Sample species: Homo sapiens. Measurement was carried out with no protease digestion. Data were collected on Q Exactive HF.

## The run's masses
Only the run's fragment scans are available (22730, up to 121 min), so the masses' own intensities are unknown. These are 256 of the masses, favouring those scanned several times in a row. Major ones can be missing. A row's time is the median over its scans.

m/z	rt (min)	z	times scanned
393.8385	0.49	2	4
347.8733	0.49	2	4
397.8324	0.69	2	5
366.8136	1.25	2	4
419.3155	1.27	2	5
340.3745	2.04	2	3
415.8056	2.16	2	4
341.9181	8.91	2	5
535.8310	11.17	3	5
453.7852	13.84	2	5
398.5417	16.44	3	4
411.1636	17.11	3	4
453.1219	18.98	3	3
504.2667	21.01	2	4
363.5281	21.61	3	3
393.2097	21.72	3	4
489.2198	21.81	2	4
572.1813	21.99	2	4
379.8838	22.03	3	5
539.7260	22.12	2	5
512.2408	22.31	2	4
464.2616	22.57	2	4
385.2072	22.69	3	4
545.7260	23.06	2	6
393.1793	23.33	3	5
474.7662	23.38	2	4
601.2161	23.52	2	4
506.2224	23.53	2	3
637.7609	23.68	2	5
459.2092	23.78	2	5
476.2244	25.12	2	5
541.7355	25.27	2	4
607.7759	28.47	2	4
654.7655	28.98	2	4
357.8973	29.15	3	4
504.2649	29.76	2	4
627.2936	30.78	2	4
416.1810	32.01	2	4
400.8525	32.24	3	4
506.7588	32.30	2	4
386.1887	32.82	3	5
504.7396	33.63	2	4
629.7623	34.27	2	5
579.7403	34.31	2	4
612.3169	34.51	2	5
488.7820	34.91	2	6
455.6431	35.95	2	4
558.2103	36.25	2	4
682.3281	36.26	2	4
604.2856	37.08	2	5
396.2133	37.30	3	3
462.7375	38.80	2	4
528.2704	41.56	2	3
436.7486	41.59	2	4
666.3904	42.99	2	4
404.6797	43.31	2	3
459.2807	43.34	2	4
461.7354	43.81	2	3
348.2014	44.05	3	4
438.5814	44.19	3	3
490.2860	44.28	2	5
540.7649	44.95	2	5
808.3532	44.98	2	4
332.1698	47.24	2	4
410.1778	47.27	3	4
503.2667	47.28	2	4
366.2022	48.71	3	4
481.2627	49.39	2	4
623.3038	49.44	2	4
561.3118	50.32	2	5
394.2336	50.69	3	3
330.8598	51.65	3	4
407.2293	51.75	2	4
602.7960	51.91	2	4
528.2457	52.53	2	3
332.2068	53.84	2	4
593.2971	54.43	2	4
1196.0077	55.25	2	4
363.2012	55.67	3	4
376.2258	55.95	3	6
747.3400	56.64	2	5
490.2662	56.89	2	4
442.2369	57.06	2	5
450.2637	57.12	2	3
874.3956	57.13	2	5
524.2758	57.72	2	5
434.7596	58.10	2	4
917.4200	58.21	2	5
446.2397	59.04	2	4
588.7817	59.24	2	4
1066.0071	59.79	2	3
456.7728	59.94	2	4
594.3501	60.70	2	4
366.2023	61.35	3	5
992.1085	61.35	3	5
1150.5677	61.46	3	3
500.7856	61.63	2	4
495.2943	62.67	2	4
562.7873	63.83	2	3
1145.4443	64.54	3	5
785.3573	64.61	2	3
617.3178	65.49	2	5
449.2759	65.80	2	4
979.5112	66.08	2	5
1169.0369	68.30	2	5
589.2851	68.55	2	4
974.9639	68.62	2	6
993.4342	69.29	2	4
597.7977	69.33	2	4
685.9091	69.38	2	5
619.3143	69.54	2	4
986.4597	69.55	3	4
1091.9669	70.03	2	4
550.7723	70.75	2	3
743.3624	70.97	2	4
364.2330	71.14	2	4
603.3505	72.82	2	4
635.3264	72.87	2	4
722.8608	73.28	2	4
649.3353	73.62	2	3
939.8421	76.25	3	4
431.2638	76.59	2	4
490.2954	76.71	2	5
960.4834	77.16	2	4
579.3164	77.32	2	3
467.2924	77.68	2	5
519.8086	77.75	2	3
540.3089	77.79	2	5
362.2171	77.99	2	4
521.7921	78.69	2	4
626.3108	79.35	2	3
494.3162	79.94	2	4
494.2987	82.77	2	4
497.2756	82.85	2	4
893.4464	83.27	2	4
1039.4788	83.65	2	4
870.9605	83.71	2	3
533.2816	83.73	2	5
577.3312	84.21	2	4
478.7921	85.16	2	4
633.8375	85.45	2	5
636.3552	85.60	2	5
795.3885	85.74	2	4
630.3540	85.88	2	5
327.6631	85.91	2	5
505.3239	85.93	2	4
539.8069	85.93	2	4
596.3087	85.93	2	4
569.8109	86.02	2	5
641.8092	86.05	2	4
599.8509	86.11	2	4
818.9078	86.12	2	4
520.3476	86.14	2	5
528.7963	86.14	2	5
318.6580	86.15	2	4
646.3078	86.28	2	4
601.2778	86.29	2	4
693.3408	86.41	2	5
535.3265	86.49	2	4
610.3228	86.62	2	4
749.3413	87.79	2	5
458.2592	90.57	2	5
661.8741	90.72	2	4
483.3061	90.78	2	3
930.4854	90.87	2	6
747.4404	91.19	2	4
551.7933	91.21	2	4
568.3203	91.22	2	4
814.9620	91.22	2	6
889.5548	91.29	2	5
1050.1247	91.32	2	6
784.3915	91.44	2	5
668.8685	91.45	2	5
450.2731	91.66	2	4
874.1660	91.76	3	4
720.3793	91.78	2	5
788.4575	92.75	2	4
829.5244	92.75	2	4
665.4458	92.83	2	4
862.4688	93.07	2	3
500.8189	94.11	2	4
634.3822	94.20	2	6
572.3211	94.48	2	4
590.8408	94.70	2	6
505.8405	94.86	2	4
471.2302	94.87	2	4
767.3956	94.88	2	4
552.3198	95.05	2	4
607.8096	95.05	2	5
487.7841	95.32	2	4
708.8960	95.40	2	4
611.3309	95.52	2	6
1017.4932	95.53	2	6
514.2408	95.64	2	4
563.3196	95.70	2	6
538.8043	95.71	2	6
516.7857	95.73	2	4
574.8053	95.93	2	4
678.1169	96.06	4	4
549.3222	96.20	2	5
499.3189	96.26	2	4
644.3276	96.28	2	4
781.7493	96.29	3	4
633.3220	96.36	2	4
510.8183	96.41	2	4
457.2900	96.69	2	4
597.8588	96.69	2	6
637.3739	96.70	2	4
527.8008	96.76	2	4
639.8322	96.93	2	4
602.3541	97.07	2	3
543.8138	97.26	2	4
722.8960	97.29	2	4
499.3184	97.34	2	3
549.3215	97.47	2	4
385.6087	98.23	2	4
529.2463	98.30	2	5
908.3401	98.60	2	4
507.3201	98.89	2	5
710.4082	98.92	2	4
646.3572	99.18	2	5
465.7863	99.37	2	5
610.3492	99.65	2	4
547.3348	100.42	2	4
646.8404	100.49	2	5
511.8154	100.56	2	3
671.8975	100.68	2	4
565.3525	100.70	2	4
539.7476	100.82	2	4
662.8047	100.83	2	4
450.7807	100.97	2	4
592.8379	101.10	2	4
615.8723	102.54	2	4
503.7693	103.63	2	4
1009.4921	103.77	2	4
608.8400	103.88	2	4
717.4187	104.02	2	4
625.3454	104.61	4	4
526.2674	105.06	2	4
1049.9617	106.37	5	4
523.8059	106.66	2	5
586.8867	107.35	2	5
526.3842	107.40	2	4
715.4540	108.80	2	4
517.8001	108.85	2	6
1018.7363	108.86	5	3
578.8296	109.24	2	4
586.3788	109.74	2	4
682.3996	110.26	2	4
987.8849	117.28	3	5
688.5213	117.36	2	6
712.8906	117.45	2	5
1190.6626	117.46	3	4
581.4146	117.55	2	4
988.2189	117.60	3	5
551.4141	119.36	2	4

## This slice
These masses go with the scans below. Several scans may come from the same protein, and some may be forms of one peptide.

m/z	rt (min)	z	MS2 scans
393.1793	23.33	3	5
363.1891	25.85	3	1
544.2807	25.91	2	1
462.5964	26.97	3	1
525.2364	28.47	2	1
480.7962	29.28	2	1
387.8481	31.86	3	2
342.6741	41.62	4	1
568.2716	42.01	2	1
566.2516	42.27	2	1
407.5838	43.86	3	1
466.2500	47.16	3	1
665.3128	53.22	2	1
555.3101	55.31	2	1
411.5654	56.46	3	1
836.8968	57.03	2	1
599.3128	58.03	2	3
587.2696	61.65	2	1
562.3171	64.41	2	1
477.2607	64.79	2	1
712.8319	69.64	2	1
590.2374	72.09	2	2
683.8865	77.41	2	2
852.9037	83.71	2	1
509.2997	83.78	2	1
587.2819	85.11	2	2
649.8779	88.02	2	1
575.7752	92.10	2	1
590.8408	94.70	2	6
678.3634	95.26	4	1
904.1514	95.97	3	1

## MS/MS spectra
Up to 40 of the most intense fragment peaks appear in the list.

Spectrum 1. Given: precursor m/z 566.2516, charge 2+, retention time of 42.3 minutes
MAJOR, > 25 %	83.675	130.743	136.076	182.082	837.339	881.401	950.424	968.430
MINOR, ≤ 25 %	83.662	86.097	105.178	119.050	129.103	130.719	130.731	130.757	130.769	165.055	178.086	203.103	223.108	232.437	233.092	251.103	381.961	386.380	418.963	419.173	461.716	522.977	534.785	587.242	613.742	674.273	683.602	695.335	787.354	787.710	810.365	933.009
Peak identities: 86.097 = immonium L/I, 136.076 = immonium Y, 182.082 = y1, 223.108 = a2, 233.092 = b2-H2O, 251.103 = b2, 419.173 = b7(2+), 695.335 = y5, 810.365 = y6, 837.339 = b7, 881.401 = y7, 950.424 = b8, 968.430 = y8
Best match: YSADREDLY [99%]
Protein: Pre-mRNA-processing-splicing factor 8 (PRPF8, Q6P2Q9)

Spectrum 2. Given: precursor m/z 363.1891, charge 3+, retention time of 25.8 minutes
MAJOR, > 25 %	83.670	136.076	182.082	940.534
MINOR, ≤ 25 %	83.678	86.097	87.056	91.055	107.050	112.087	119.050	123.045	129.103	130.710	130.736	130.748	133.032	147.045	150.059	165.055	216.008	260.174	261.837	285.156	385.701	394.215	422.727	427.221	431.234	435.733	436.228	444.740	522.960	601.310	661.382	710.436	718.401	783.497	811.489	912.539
Peak identities: 87.056 = immonium N, 112.087 = immonium R-NH3, 136.076 = immonium Y, 182.082 = y1, 394.215 = b7-H2O(2+), 431.234 = b3-NH3, 444.740 = b8-H2O(2+), 661.382 = b5, 718.401 = b6
Best match: RKYVNGSTY [90%]
Protein: Pre-mRNA-processing-splicing factor 8 (PRPF8, Q6P2Q9)

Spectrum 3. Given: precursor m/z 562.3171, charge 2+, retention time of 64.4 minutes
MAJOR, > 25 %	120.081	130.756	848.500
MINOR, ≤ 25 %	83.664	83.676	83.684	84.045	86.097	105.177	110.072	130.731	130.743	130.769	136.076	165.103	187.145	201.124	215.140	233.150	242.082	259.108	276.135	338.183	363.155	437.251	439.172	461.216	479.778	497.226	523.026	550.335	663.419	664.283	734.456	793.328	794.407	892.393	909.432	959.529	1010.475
Peak identities: 84.045 = immonium Q-NH3, 86.097 = immonium L/I, 120.081 = immonium F, 136.076 = immonium Y, 259.108 = b2-NH3, 276.135 = b2, 338.183 = y2, 437.251 = y3, 461.216 = b4, 550.335 = y4, 663.419 = y5, 734.456 = y6, 848.500 = y7, 959.529 = y8-NH3
Best match: FQNALIVRY [98%]
Protein: Albumin (ALB, P02769, Bos taurus), a common contaminant

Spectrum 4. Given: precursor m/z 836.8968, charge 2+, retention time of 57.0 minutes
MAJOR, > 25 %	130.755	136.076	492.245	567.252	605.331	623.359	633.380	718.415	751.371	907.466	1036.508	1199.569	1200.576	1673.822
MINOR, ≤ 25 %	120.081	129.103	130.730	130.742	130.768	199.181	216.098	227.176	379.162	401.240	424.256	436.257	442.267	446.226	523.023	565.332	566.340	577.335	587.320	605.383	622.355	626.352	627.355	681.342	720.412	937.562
Peak identities: 136.076 = immonium Y, 567.252 = y5, 751.371 = y7, 907.466 = y9, 1036.508 = y10, 1199.569 = y11
Best match: TTDGVYEGVAIGGDRY [90%]
Protein: ATP-citrate synthase (ACLY, P53396)

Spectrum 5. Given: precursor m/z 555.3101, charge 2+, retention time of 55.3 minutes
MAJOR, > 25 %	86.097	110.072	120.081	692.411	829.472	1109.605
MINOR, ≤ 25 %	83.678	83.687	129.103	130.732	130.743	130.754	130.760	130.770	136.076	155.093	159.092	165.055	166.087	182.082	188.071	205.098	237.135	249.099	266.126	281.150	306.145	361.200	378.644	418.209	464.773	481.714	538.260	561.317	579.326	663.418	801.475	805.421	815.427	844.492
Peak identities: 86.097 = immonium L/I, 110.072 = immonium H, 136.076 = immonium Y, 182.082 = y1, 237.135 = int HV, 249.099 = b2-NH3, 266.126 = b2, 281.150 = y2, 361.200 = b3-H2O, 418.209 = y3, 464.773 = b8(2+), 561.317 = b5-H2O, 579.326 = b5, 692.411 = b6, 801.475 = a7, 829.472 = b7, 844.492 = y7
Best match: HQITVLHVY [99%]
Protein: Very long chain fatty acid elongase 5 (ELOVL5, Q9NYP7)

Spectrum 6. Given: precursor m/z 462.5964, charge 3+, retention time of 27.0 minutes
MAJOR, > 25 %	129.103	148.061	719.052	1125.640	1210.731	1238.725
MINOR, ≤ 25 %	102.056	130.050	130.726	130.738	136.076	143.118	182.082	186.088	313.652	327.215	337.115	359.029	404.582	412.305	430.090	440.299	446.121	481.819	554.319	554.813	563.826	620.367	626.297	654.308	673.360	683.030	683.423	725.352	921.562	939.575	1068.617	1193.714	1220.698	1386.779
Peak identities: 102.056 = immonium E, 130.050 = y1-H2O, 148.061 = y1, 327.215 = b3, 412.305 = a4, 440.299 = b4, 554.319 = b10-H2O(2+), 554.813 = b10-NH3(2+), 683.423 = b6, 921.562 = b8-H2O, 939.575 = b8, 1068.617 = b9, 1125.640 = b10, 1210.731 = a11, 1238.725 = b11
Best match: RVAIKDKQEGIE [99%]
Protein: DNA-directed RNA polymerase II subunit RPB11-a (POLR2J, P52435)

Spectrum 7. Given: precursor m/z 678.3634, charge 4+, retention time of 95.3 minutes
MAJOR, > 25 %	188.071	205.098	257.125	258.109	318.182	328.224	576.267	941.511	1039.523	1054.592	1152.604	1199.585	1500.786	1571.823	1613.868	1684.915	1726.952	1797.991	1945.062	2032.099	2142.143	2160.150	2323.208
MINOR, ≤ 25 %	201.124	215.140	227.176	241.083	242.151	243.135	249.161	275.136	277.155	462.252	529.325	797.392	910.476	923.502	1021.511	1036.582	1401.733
Peak identities: 227.176 = int LI, 242.151 = int LQ, 249.161 = int YL-CO, 257.125 = y2-H2O, 258.109 = y2-NH3, 275.136 = y2, 277.155 = int YL, 1500.786 = b13, 1613.868 = b14, 1726.952 = b15, 1797.991 = b16, 1945.062 = b17, 2032.099 = b18, 2142.143 = b19-H2O, 2160.150 = b19, 2323.208 = b20
Best match: FKDLGEEHFKGLVLIAFSQYLQQ [90%]
Protein: Albumin (ALB, P02769, Bos taurus), a common contaminant

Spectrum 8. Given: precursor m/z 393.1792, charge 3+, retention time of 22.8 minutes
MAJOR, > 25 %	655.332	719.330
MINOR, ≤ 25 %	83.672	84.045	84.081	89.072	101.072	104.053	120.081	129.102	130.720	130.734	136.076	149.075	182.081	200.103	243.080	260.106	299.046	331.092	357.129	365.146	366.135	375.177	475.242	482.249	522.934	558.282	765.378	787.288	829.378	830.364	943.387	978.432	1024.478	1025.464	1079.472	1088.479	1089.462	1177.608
Peak identities: 84.045 = immonium Q-NH3, 101.072 = immonium Q, 104.053 = immonium M, 136.076 = immonium Y, 182.081 = y1, 200.103 = b2, 475.242 = y3, 558.282 = y4-CH4SO, 655.332 = y5-CH4SO, 719.330 = y5, 830.364 = y6-NH3, 978.432 = y7, 1089.462 = y8-NH3
Best match: AQMQPM(+15.99)HRY [99%]
Protein: Transcription factor SOX-2 (SOX2, P48431)

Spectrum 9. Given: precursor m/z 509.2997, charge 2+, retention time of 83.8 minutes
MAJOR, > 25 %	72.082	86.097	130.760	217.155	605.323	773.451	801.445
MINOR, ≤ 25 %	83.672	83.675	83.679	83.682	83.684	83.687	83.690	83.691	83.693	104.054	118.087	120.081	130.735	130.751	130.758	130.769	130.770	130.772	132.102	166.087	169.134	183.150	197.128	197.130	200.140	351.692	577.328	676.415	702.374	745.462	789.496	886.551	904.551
Peak identities: 72.082 = immonium V, 86.097 = immonium L/I, 104.054 = immonium M, 118.087 = y1, 120.081 = immonium F, 169.134 = int PV-CO, 197.128 = int PV, 217.155 = y2, 351.692 = b6(2+), 577.328 = a5, 605.323 = b5, 702.374 = b6, 773.451 = a7, 801.445 = b7
Best match: RMFGIPVVV [99%]
Protein: C-1-tetrahydrofolate synthase, cytoplasmic (MTHFD1, P11586)

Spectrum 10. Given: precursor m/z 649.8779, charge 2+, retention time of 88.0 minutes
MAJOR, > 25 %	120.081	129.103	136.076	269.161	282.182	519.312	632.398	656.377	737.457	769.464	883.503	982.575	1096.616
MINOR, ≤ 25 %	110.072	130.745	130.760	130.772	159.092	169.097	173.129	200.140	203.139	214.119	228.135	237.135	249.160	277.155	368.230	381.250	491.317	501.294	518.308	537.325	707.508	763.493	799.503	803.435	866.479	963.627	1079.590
Peak identities: 159.092 = immonium W, 203.139 = y2, 656.377 = b5, 769.464 = b6, 866.479 = b7-NH3, 883.503 = b7, 982.575 = b8, 1079.590 = b9-NH3, 1096.616 = b9
Best match: KLWDIINVNIA [99%]
Protein: Inactive hydroxysteroid dehydrogenase-like protein 1 (HSDL1, Q3SXM5)

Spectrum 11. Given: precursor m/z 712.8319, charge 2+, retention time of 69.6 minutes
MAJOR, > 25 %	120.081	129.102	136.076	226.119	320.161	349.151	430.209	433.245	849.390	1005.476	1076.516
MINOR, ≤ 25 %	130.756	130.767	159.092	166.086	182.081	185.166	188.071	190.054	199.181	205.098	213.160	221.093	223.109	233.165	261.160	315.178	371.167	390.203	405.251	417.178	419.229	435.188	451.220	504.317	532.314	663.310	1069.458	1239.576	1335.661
Peak identities: 136.076 = immonium Y, 159.092 = immonium W, 205.098 = y1, 349.151 = b3, 430.209 = y3-H2O, 663.310 = y5, 849.390 = b8, 1005.476 = y8, 1076.516 = y9, 1239.576 = y10
Best match: NAYAGVWSQDKW [99%]
Protein: YTH domain-containing family protein 3 (YTHDF3, Q7Z739)

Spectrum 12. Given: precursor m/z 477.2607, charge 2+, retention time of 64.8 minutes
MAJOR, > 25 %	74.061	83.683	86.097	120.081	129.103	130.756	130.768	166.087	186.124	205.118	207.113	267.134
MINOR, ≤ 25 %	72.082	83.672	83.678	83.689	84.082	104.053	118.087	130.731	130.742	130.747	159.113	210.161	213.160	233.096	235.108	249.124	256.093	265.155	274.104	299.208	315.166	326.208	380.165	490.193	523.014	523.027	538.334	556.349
Peak identities: 72.082 = immonium V, 74.061 = immonium T, 84.082 = immonium K-NH3, 86.097 = immonium L/I, 104.053 = immonium M, 120.081 = immonium F, 166.087 = y1, 186.124 = b2, 233.096 = int MT, 249.124 = y2-H2O, 267.134 = y2, 299.208 = b3, 380.165 = y3-H2O, 538.334 = b6-H2O, 556.349 = b6
Best match: GKIGTVMTF [99%]
Protein: D-dopachrome decarboxylase (DDT, P30046)

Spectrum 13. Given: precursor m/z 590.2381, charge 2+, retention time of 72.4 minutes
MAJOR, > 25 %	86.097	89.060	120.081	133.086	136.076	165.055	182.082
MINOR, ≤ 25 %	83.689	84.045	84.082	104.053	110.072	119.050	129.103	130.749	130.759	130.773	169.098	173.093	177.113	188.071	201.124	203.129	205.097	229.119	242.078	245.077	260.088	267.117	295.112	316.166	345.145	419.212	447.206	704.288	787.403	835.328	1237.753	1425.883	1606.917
Peak identities: 84.045 = immonium E-H2O, 104.053 = immonium M, 120.081 = immonium F, 136.076 = immonium Y, 182.082 = y1, 242.078 = b3-H2O, 260.088 = b3, 316.166 = int PAF, 345.145 = y2, 447.206 = int PAFM, 704.288 = b7, 835.328 = b8
Best match: GSDEPAFMYY [90%]
Protein: Antizyme inhibitor 1 (AZIN1, O14977)

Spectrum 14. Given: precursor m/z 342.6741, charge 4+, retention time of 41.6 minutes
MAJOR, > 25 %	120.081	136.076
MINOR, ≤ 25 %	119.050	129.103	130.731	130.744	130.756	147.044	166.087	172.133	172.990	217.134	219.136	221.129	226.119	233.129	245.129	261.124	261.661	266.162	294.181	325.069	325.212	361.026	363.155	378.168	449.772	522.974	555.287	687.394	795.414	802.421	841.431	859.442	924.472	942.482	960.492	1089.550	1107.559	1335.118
Peak identities: 120.081 = immonium F, 136.076 = immonium Y, 166.087 = y1, 217.134 = int PF-CO, 233.129 = a2, 245.129 = int PF, 261.124 = b2, 266.162 = int HK, 294.181 = y2, 687.394 = y5, 802.421 = y6, 841.431 = y7-H2O, 859.442 = y7, 942.482 = y8-H2O, 960.492 = y8, 1089.550 = y9-H2O, 1107.559 = y9
Best match: YPFTGDHKQKF [99%]
Protein: ATP-citrate synthase (ACLY, P53396)

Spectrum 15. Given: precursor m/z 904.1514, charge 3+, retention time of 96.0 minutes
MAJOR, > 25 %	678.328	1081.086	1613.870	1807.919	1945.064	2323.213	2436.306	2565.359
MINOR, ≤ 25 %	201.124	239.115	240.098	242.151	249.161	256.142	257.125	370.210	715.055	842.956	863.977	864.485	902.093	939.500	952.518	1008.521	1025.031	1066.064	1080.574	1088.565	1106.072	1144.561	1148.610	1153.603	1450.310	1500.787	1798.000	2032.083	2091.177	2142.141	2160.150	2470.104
The same neutral mass as scan 7, in a different charge state. Recurring here: scan 7's b13, b14, b16, b17, b18, b19 and b20.
Peak identities: 242.151 = int LQ, 257.125 = y2-H2O, 370.210 = y3-H2O, 863.977 = b15(2+), 1080.574 = b19(2+), 1153.603 = b20-NH3(2+), 1500.787 = b13, 1613.870 = b14, 1798.000 = b16, 1945.064 = b17, 2032.083 = b18, 2142.141 = b19-H2O, 2160.150 = b19, 2323.213 = b20, 2436.306 = b21
Best match: FKDLGEEHFKGLVLIAFSQYLQQ [90%]
Protein: Albumin (ALB, P02769, Bos taurus), a common contaminant

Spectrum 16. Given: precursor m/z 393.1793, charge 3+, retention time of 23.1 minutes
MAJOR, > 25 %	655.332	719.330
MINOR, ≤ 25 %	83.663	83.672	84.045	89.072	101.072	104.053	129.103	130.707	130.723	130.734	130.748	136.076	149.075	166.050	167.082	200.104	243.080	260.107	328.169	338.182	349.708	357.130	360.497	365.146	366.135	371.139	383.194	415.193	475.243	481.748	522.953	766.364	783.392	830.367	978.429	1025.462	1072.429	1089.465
Same precursor as scan 8 and at about the same time. Shared peaks include that scan's b2, y3, y5 and y7.
Peak identities: 84.045 = immonium Q-NH3, 101.072 = immonium Q, 104.053 = immonium M, 136.076 = immonium Y, 200.104 = b2, 260.107 = int QM, 338.182 = y2, 475.243 = y3, 655.332 = y5-CH4SO, 719.330 = y5, 783.392 = y6-CH4SO, 830.367 = y6-NH3, 978.429 = y7, 1089.465 = y8-NH3
Best match: AQMQPM(+15.99)HRY [99%]
Protein: Transcription factor SOX-2 (SOX2, P48431)

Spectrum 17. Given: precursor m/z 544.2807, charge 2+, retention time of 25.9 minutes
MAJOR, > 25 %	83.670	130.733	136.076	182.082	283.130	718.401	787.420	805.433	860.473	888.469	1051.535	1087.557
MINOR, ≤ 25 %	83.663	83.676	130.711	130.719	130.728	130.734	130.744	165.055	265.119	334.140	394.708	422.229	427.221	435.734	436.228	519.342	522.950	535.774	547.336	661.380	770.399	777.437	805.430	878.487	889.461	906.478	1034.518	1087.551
The same neutral mass as scan 2, at another charge and at about the same time. Shared peaks include that scan's b5, b6 and y1.
Peak identities: 136.076 = immonium Y, 182.082 = y1, 265.119 = y2-H2O, 283.130 = y2, 394.708 = b7-NH3(2+), 519.342 = a4, 547.336 = b4, 661.380 = b5, 718.401 = b6, 777.437 = a7, 787.420 = b7-H2O, 805.433 = b7, 878.487 = a8, 888.469 = b8-H2O, 889.461 = b8-NH3, 906.478 = b8, 1087.557 = parent
Best match: RKYVNGSTY [99%]
Protein: Pre-mRNA-processing-splicing factor 8 (PRPF8, Q6P2Q9)

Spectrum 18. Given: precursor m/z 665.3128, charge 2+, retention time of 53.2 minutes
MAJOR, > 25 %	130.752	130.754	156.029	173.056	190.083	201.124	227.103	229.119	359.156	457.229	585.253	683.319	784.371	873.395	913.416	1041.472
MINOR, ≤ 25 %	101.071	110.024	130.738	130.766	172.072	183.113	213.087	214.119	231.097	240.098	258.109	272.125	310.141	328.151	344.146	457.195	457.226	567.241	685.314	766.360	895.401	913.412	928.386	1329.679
Peak identities: 101.071 = immonium Q, 172.072 = y2-H2O, 173.056 = y2-NH3, 190.083 = y2, 201.124 = a2, 213.087 = int DP, 214.119 = int VN, 227.103 = int PE, 229.119 = b2, 231.097 = int ET, 240.098 = int EQ-H2O, 258.109 = int EQ, 272.125 = y3-NH3, 310.141 = int PET-H2O, 328.151 = int PET, 344.146 = int DLD, 359.156 = int TEQ, 457.195 = int PETE, 457.229 = b4, 585.253 = int PETEQ, 683.319 = b6, 766.360 = b7-H2O, 784.371 = b7, 873.395 = y8, 895.401 = b8-H2O, 913.416 = b8, 1041.472 = b9
Best match: IDLDPETEQVNG [99%]
Protein: C-1-tetrahydrofolate synthase, cytoplasmic (MTHFD1, P11586)

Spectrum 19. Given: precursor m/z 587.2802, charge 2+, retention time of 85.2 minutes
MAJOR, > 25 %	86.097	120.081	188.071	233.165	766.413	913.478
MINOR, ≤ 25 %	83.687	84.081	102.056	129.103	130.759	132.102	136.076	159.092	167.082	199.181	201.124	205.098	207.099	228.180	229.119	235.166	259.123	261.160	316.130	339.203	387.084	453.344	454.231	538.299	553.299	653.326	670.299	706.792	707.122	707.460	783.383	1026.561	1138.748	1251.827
Peak identities: 86.097 = immonium L/I, 159.092 = immonium W, 205.098 = y1, 670.299 = b6, 783.383 = b7
Best match: HASM(+15.99)LNIWW [90%]
Protein: Very long chain fatty acid elongase 5 (ELOVL5, Q9NYP7)
Probably co-isolated: FLFLDRTYV [z=2] - 261.160 = b2, 538.299 = y4, 653.326 = y5, 766.413 = y6, 913.478 = y7, 1026.561 = y8

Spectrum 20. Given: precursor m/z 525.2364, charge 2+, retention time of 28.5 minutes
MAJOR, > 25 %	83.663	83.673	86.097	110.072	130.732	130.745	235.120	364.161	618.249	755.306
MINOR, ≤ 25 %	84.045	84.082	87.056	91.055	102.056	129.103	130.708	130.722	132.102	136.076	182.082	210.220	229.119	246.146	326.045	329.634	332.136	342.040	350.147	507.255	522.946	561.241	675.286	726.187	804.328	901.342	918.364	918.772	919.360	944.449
Peak identities: 84.045 = immonium E-H2O, 86.097 = immonium L/I, 87.056 = immonium N, 102.056 = immonium E, 110.072 = immonium H, 132.102 = y1, 229.119 = y2-NH3, 235.120 = b2, 246.146 = y2, 329.634 = b6-NH3(2+), 332.136 = b3-H2O, 350.147 = b3, 561.241 = b5, 675.286 = b6, 804.328 = b7, 901.342 = b8-NH3, 918.364 = b8
Best match: HPDPNNENI [99%]
Protein: Pre-mRNA-processing-splicing factor 8 (PRPF8, Q6P2Q9)

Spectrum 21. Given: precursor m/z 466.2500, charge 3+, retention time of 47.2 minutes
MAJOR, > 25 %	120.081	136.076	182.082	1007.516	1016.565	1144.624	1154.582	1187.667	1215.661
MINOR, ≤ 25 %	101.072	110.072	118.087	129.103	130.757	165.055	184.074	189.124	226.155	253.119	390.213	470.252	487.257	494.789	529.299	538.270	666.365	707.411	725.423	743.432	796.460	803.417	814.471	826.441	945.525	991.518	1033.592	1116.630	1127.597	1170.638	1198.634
Peak identities: 101.072 = immonium Q, 120.081 = immonium F, 136.076 = immonium Y, 182.082 = y1, 253.119 = y2, 945.525 = b7, 1016.565 = b8, 1116.630 = a9, 1127.597 = b9-NH3, 1144.624 = b9, 1187.667 = a10, 1198.634 = b10-NH3, 1215.661 = b10
Best match: RKRDFELAQAY [90%]
Protein: WD repeat-containing protein 36 (WDR36, Q8NI36)

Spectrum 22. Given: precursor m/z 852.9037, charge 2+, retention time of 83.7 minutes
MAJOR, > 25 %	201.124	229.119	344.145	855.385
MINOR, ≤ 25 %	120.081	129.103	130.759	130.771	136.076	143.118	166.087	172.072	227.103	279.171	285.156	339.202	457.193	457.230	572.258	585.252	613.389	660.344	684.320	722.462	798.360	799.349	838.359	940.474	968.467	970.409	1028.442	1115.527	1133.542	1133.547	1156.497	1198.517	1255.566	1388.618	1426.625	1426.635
Peak identities: 120.081 = immonium F, 166.087 = y1, 172.072 = int NG, 201.124 = a2, 227.103 = int PE, 229.119 = b2, 279.171 = y2, 285.156 = int NGL, 344.145 = b3, 457.193 = int PETE, 457.230 = b4, 572.258 = b5, 585.252 = int PETEQ, 684.320 = int PETEQV, 798.360 = b7, 1028.442 = b9, 1133.547 = y10, 1156.497 = b10, 1255.566 = b11, 1426.635 = b13
Best match: DIDLDPETEQVNGLF [99%]
Protein: C-1-tetrahydrofolate synthase, cytoplasmic (MTHFD1, P11586)

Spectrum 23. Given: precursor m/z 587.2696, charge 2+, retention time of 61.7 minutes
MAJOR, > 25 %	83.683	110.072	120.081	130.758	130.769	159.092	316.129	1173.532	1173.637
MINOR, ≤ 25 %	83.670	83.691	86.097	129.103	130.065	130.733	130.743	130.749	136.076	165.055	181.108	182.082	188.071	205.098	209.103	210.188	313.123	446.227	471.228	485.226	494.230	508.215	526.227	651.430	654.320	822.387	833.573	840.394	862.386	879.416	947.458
Peak identities: 110.072 = immonium H, 159.092 = immonium W, 181.108 = a2, 205.098 = y1, 209.103 = b2, 316.129 = y2-H2O, 446.227 = int DTTK, 485.226 = b8(2+), 508.215 = b5-H2O, 526.227 = b5, 654.320 = b6, 822.387 = b7-H2O, 840.394 = b7, 1173.532 = parent
Best match: HADTTKWEW [99%]
Protein: Splicing factor 3B subunit 5 (SF3B5, Q9BWJ5)

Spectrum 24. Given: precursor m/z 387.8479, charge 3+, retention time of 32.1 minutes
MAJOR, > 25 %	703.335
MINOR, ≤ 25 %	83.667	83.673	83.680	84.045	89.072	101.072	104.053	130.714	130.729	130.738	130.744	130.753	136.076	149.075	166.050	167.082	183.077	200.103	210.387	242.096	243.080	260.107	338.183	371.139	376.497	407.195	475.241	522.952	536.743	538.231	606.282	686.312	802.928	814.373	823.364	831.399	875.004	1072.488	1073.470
Relative to scan 8, this peptide measures about 15.99 Da lighter. Shared peaks include that scan's b2 and y3. Shifted by that mass: that scan's y5 to 703.335.
Peak identities: 84.045 = immonium Q-NH3, 101.072 = immonium Q, 104.053 = immonium M, 136.076 = immonium Y, 183.077 = b2-NH3, 200.103 = b2, 260.107 = int QM, 338.183 = y2, 475.241 = y3, 606.282 = y4, 686.312 = y5-NH3, 703.335 = y5, 814.373 = y6-NH3, 831.399 = y6, 1073.470 = y8-NH3
Best match: AQMQPMHRY [99%]
Protein: Transcription factor SOX-2 (SOX2, P48431)

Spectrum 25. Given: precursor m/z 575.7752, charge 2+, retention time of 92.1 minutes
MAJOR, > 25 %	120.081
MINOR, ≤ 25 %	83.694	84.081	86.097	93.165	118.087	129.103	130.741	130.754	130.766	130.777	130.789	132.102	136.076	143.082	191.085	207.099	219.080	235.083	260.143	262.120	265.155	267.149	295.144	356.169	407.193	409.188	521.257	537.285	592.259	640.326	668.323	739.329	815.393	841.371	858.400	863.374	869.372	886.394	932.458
Peak identities: 84.081 = immonium K-NH3, 118.087 = y1, 120.081 = immonium F, 191.085 = a2, 219.080 = b2, 260.143 = int MK, 262.120 = int NF, 265.155 = y2, 267.149 = int FF-CO, 295.144 = int FF, 409.188 = int NFF, 521.257 = int MKNF, 537.285 = int KNFF, 592.259 = b5, 739.329 = b6, 858.400 = a7, 869.372 = b7-NH3, 886.394 = b7
Best match: SMMKNFFFV [99%]
Protein: Antizyme inhibitor 1 (AZIN1, O14977)

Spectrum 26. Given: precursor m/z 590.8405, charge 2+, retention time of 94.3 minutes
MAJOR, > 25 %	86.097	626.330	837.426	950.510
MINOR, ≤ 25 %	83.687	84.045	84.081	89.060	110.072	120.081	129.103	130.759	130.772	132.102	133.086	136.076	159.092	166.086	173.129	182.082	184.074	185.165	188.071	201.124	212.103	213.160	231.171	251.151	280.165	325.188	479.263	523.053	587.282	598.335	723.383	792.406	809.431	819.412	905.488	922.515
Peak identities: 86.097 = immonium L/I, 110.072 = immonium H, 120.081 = immonium F, 132.102 = y1, 212.103 = int PN, 213.160 = y2-H2O, 231.171 = y2, 251.151 = b2, 325.188 = int PNI, 479.263 = b4, 598.335 = a5, 626.330 = b5, 723.383 = b6, 809.431 = a7, 819.412 = b7-H2O, 837.426 = b7, 922.515 = a8, 950.510 = b8
Best match: HLLDFPNIVI [99%]
Protein: Pre-mRNA-processing-splicing factor 8 (PRPF8, Q6P2Q9)

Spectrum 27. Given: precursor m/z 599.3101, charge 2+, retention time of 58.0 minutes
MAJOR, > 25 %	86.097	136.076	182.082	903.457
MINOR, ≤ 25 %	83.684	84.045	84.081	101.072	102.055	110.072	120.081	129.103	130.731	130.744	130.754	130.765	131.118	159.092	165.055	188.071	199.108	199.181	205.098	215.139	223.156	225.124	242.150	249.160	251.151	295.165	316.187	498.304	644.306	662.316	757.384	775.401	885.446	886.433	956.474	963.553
Peak identities: 84.045 = immonium E-H2O, 84.081 = immonium K-NH3, 86.097 = immonium L/I, 101.072 = immonium Q, 102.055 = immonium E, 120.081 = immonium F, 136.076 = immonium Y, 182.082 = y1, 225.124 = b2-NH3, 242.150 = b2, 295.165 = y2, 498.304 = b4, 757.384 = b6-NH3, 885.446 = b7-H2O, 886.433 = b7-NH3, 903.457 = b7, 956.474 = y7
Best match: IQKQFEELY [99%]
Protein: Condensin-2 complex subunit G2 (NCAPG2, Q86XI2)

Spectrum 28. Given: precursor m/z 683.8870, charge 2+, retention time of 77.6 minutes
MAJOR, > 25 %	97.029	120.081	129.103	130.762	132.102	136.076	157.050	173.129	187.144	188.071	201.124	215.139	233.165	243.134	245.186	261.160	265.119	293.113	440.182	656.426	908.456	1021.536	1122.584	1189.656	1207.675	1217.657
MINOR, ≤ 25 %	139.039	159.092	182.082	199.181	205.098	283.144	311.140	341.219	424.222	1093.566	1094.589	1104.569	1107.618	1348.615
Peak identities: 132.102 = y1, 136.076 = immonium Y, 245.186 = y2, 908.456 = b7, 1021.536 = b8, 1094.589 = a9, 1104.569 = b9-H2O, 1107.618 = y9, 1122.584 = b9, 1217.657 = b10-H2O
Best match: KMYEKIDLTLL [99%]
Protein: Pre-mRNA-processing-splicing factor 8 (PRPF8, Q6P2Q9)

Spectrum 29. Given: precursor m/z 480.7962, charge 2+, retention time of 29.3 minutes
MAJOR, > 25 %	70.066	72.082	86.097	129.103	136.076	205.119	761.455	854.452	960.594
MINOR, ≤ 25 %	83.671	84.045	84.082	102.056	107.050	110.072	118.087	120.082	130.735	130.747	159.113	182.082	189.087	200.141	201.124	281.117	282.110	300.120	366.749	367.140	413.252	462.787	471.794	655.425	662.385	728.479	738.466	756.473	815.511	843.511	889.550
Peak identities: 72.082 = immonium V, 84.082 = immonium K-NH3, 118.087 = y1, 200.141 = b2, 205.119 = y2, 413.252 = b8-H2O(2+), 471.794 = parent-H2O(2+), 655.425 = b6, 662.385 = y6, 728.479 = a7, 738.466 = b7-H2O, 756.473 = b7, 761.455 = y7, 815.511 = a8, 843.511 = b8, 889.550 = y8, 960.594 = parent
Best match: AKVRTVTSV [99%]
Protein: Ras-like protein family member 11B (RASL11B, Q9BPW5)

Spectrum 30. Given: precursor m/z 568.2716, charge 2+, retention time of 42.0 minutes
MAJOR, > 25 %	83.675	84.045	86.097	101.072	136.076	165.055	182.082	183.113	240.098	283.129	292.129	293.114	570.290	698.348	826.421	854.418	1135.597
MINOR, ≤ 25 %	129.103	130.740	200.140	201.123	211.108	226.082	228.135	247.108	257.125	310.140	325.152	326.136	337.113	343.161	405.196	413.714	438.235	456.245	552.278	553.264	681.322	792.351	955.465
Peak identities: 84.045 = immonium Q-NH3, 86.097 = immonium L/I, 101.072 = a1, 136.076 = immonium Y, 182.082 = y1, 200.140 = a2, 211.108 = b2-NH3, 228.135 = b2, 257.125 = int QQ, 292.129 = y2-H2O, 293.114 = y2-NH3, 310.140 = y2, 325.152 = b3-H2O, 326.136 = b3-NH3, 343.161 = b3, 438.235 = b4-H2O, 456.245 = b4, 552.278 = b5-H2O, 553.264 = b5-NH3, 570.290 = b5, 681.322 = b6-NH3, 698.348 = b6
Best match: QVDLNQQQY [99%]
Protein: Importin subunit alpha-5 (KPNA1, P52294)

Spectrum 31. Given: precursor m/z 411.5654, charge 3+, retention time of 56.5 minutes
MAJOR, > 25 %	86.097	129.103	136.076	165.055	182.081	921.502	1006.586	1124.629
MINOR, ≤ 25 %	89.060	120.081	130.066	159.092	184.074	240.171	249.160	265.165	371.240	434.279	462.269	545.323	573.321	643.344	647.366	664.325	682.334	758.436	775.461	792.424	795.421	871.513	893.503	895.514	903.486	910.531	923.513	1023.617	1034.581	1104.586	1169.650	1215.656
Peak identities: 86.097 = immonium L/I, 120.081 = immonium F, 129.103 = b2(2+), 136.076 = immonium Y, 159.092 = immonium W, 182.081 = y1, 240.171 = b2-NH3, 462.269 = int GKYL, 573.321 = b4-NH3, 643.344 = y5, 647.366 = b5, 758.436 = b6-NH3, 775.461 = b6, 921.502 = b7-NH3, 1034.581 = b8-NH3, 1104.586 = y8
Best match: KKFWGKYLY [99%]
Protein: Albumin (ALB, P02769, Bos taurus), a common contaminant

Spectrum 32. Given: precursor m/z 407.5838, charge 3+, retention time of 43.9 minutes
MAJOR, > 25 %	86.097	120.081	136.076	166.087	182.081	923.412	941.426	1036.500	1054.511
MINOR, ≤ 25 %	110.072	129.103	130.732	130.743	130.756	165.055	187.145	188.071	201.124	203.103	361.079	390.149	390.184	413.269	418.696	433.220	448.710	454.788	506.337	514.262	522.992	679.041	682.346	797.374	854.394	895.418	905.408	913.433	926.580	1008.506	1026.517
Peak identities: 86.097 = immonium L/I, 136.076 = immonium Y, 182.081 = y1, 413.269 = b7(2+), 454.788 = b8-H2O(2+), 926.580 = b8
Best match: RKLKEAVTLY [90%]
Protein: F-box only protein 38 (FBXO38, Q6PIJ6)
Probably co-isolated: RKMEHDGSLF [z=3] - 166.087 = y1, 682.346 = b5, 797.374 = b6, 854.394 = b7, 941.426 = b8, 1054.511 = b9

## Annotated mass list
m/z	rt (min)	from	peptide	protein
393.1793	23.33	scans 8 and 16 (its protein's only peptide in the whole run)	AQMQPM(+15.99)HRY	SOX2 (rests on one peptide)
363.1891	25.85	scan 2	RKYVNGSTY	PRPF8
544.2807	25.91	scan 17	RKYVNGSTY	PRPF8
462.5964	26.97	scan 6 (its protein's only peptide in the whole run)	RVAIKDKQEGIE	POLR2J (rests on one peptide)
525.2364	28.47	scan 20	HPDPNNENI	PRPF8
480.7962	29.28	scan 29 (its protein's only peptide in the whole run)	AKVRTVTSV	RASL11B (rests on one peptide)
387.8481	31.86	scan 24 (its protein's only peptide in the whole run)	AQMQPMHRY	SOX2 (rests on one peptide)
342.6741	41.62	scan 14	YPFTGDHKQKF	ACLY
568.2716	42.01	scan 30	QVDLNQQQY	KPNA1
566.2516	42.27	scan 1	YSADREDLY	PRPF8
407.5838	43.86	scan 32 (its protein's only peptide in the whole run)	RKLKEAVTLY	FBXO38 (rests on one peptide)
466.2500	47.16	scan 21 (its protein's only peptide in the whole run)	RKRDFELAQAY	WDR36 (rests on one peptide)
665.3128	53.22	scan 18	IDLDPETEQVNG	MTHFD1
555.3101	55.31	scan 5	HQITVLHVY	ELOVL5
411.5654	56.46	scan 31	KKFWGKYLY	ALB of Bos taurus, a contaminant
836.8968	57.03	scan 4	TTDGVYEGVAIGGDRY	ACLY
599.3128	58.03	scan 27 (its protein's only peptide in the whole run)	IQKQFEELY	NCAPG2 (rests on one peptide)
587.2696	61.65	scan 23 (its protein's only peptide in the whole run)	HADTTKWEW	SF3B5 (rests on one peptide)
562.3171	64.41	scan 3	FQNALIVRY	ALB of Bos taurus, a contaminant
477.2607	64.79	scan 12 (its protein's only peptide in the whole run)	GKIGTVMTF	DDT (rests on one peptide)
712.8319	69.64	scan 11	NAYAGVWSQDKW	YTHDF3
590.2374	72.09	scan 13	GSDEPAFMYY	AZIN1
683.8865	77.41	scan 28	KMYEKIDLTLL	PRPF8
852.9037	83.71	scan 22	DIDLDPETEQVNGLF	MTHFD1
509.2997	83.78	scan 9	RMFGIPVVV	MTHFD1
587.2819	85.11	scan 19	HASM(+15.99)LNIWW	ELOVL5
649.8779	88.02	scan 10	KLWDIINVNIA	HSDL1
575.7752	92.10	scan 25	SMMKNFFFV	AZIN1
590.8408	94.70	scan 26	HLLDFPNIVI	PRPF8
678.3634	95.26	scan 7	FKDLGEEHFKGLVLIAFSQYLQQ	ALB of Bos taurus, a contaminant
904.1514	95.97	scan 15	FKDLGEEHFKGLVLIAFSQYLQQ	ALB of Bos taurus, a contaminant

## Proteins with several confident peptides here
- Scans 1, 2, 17, 20, 26 and 28: 5 peptides of Pre-mRNA-processing-splicing factor 8 (PRPF8, Q6P2Q9). These scans cover residues 217-225, 983-993, 1117-1125, 1875-1884 and 2326-2334 of its 2335 residues.
- Scans 3, 7, 15 and 31: 3 peptides of Albumin (ALB, P02769, Bos taurus), a common contaminant. These scans cover residues 35-57, 155-163 and 426-434 of its 607 residues.
- Scans 4 and 14: 2 peptides of ATP-citrate synthase (ACLY, P53396). These scans cover residues 531-541 and 677-692 of its 1101 residues.
- Scans 5 and 19: 2 peptides of Very long chain fatty acid elongase 5 (ELOVL5, Q9NYP7). These scans cover residues 137-145 and 147-155 of its 299 residues.
- Scans 9, 18 and 22: 3 peptides of C-1-tetrahydrofolate synthase, cytoplasmic (MTHFD1, P11586). These scans cover residues 746-754 and 921-935 of its 935 residues.
- Scans 13 and 25: 2 peptides of Antizyme inhibitor 1 (AZIN1, O14977). These scans cover residues 306-315 and 424-432 of its 448 residues.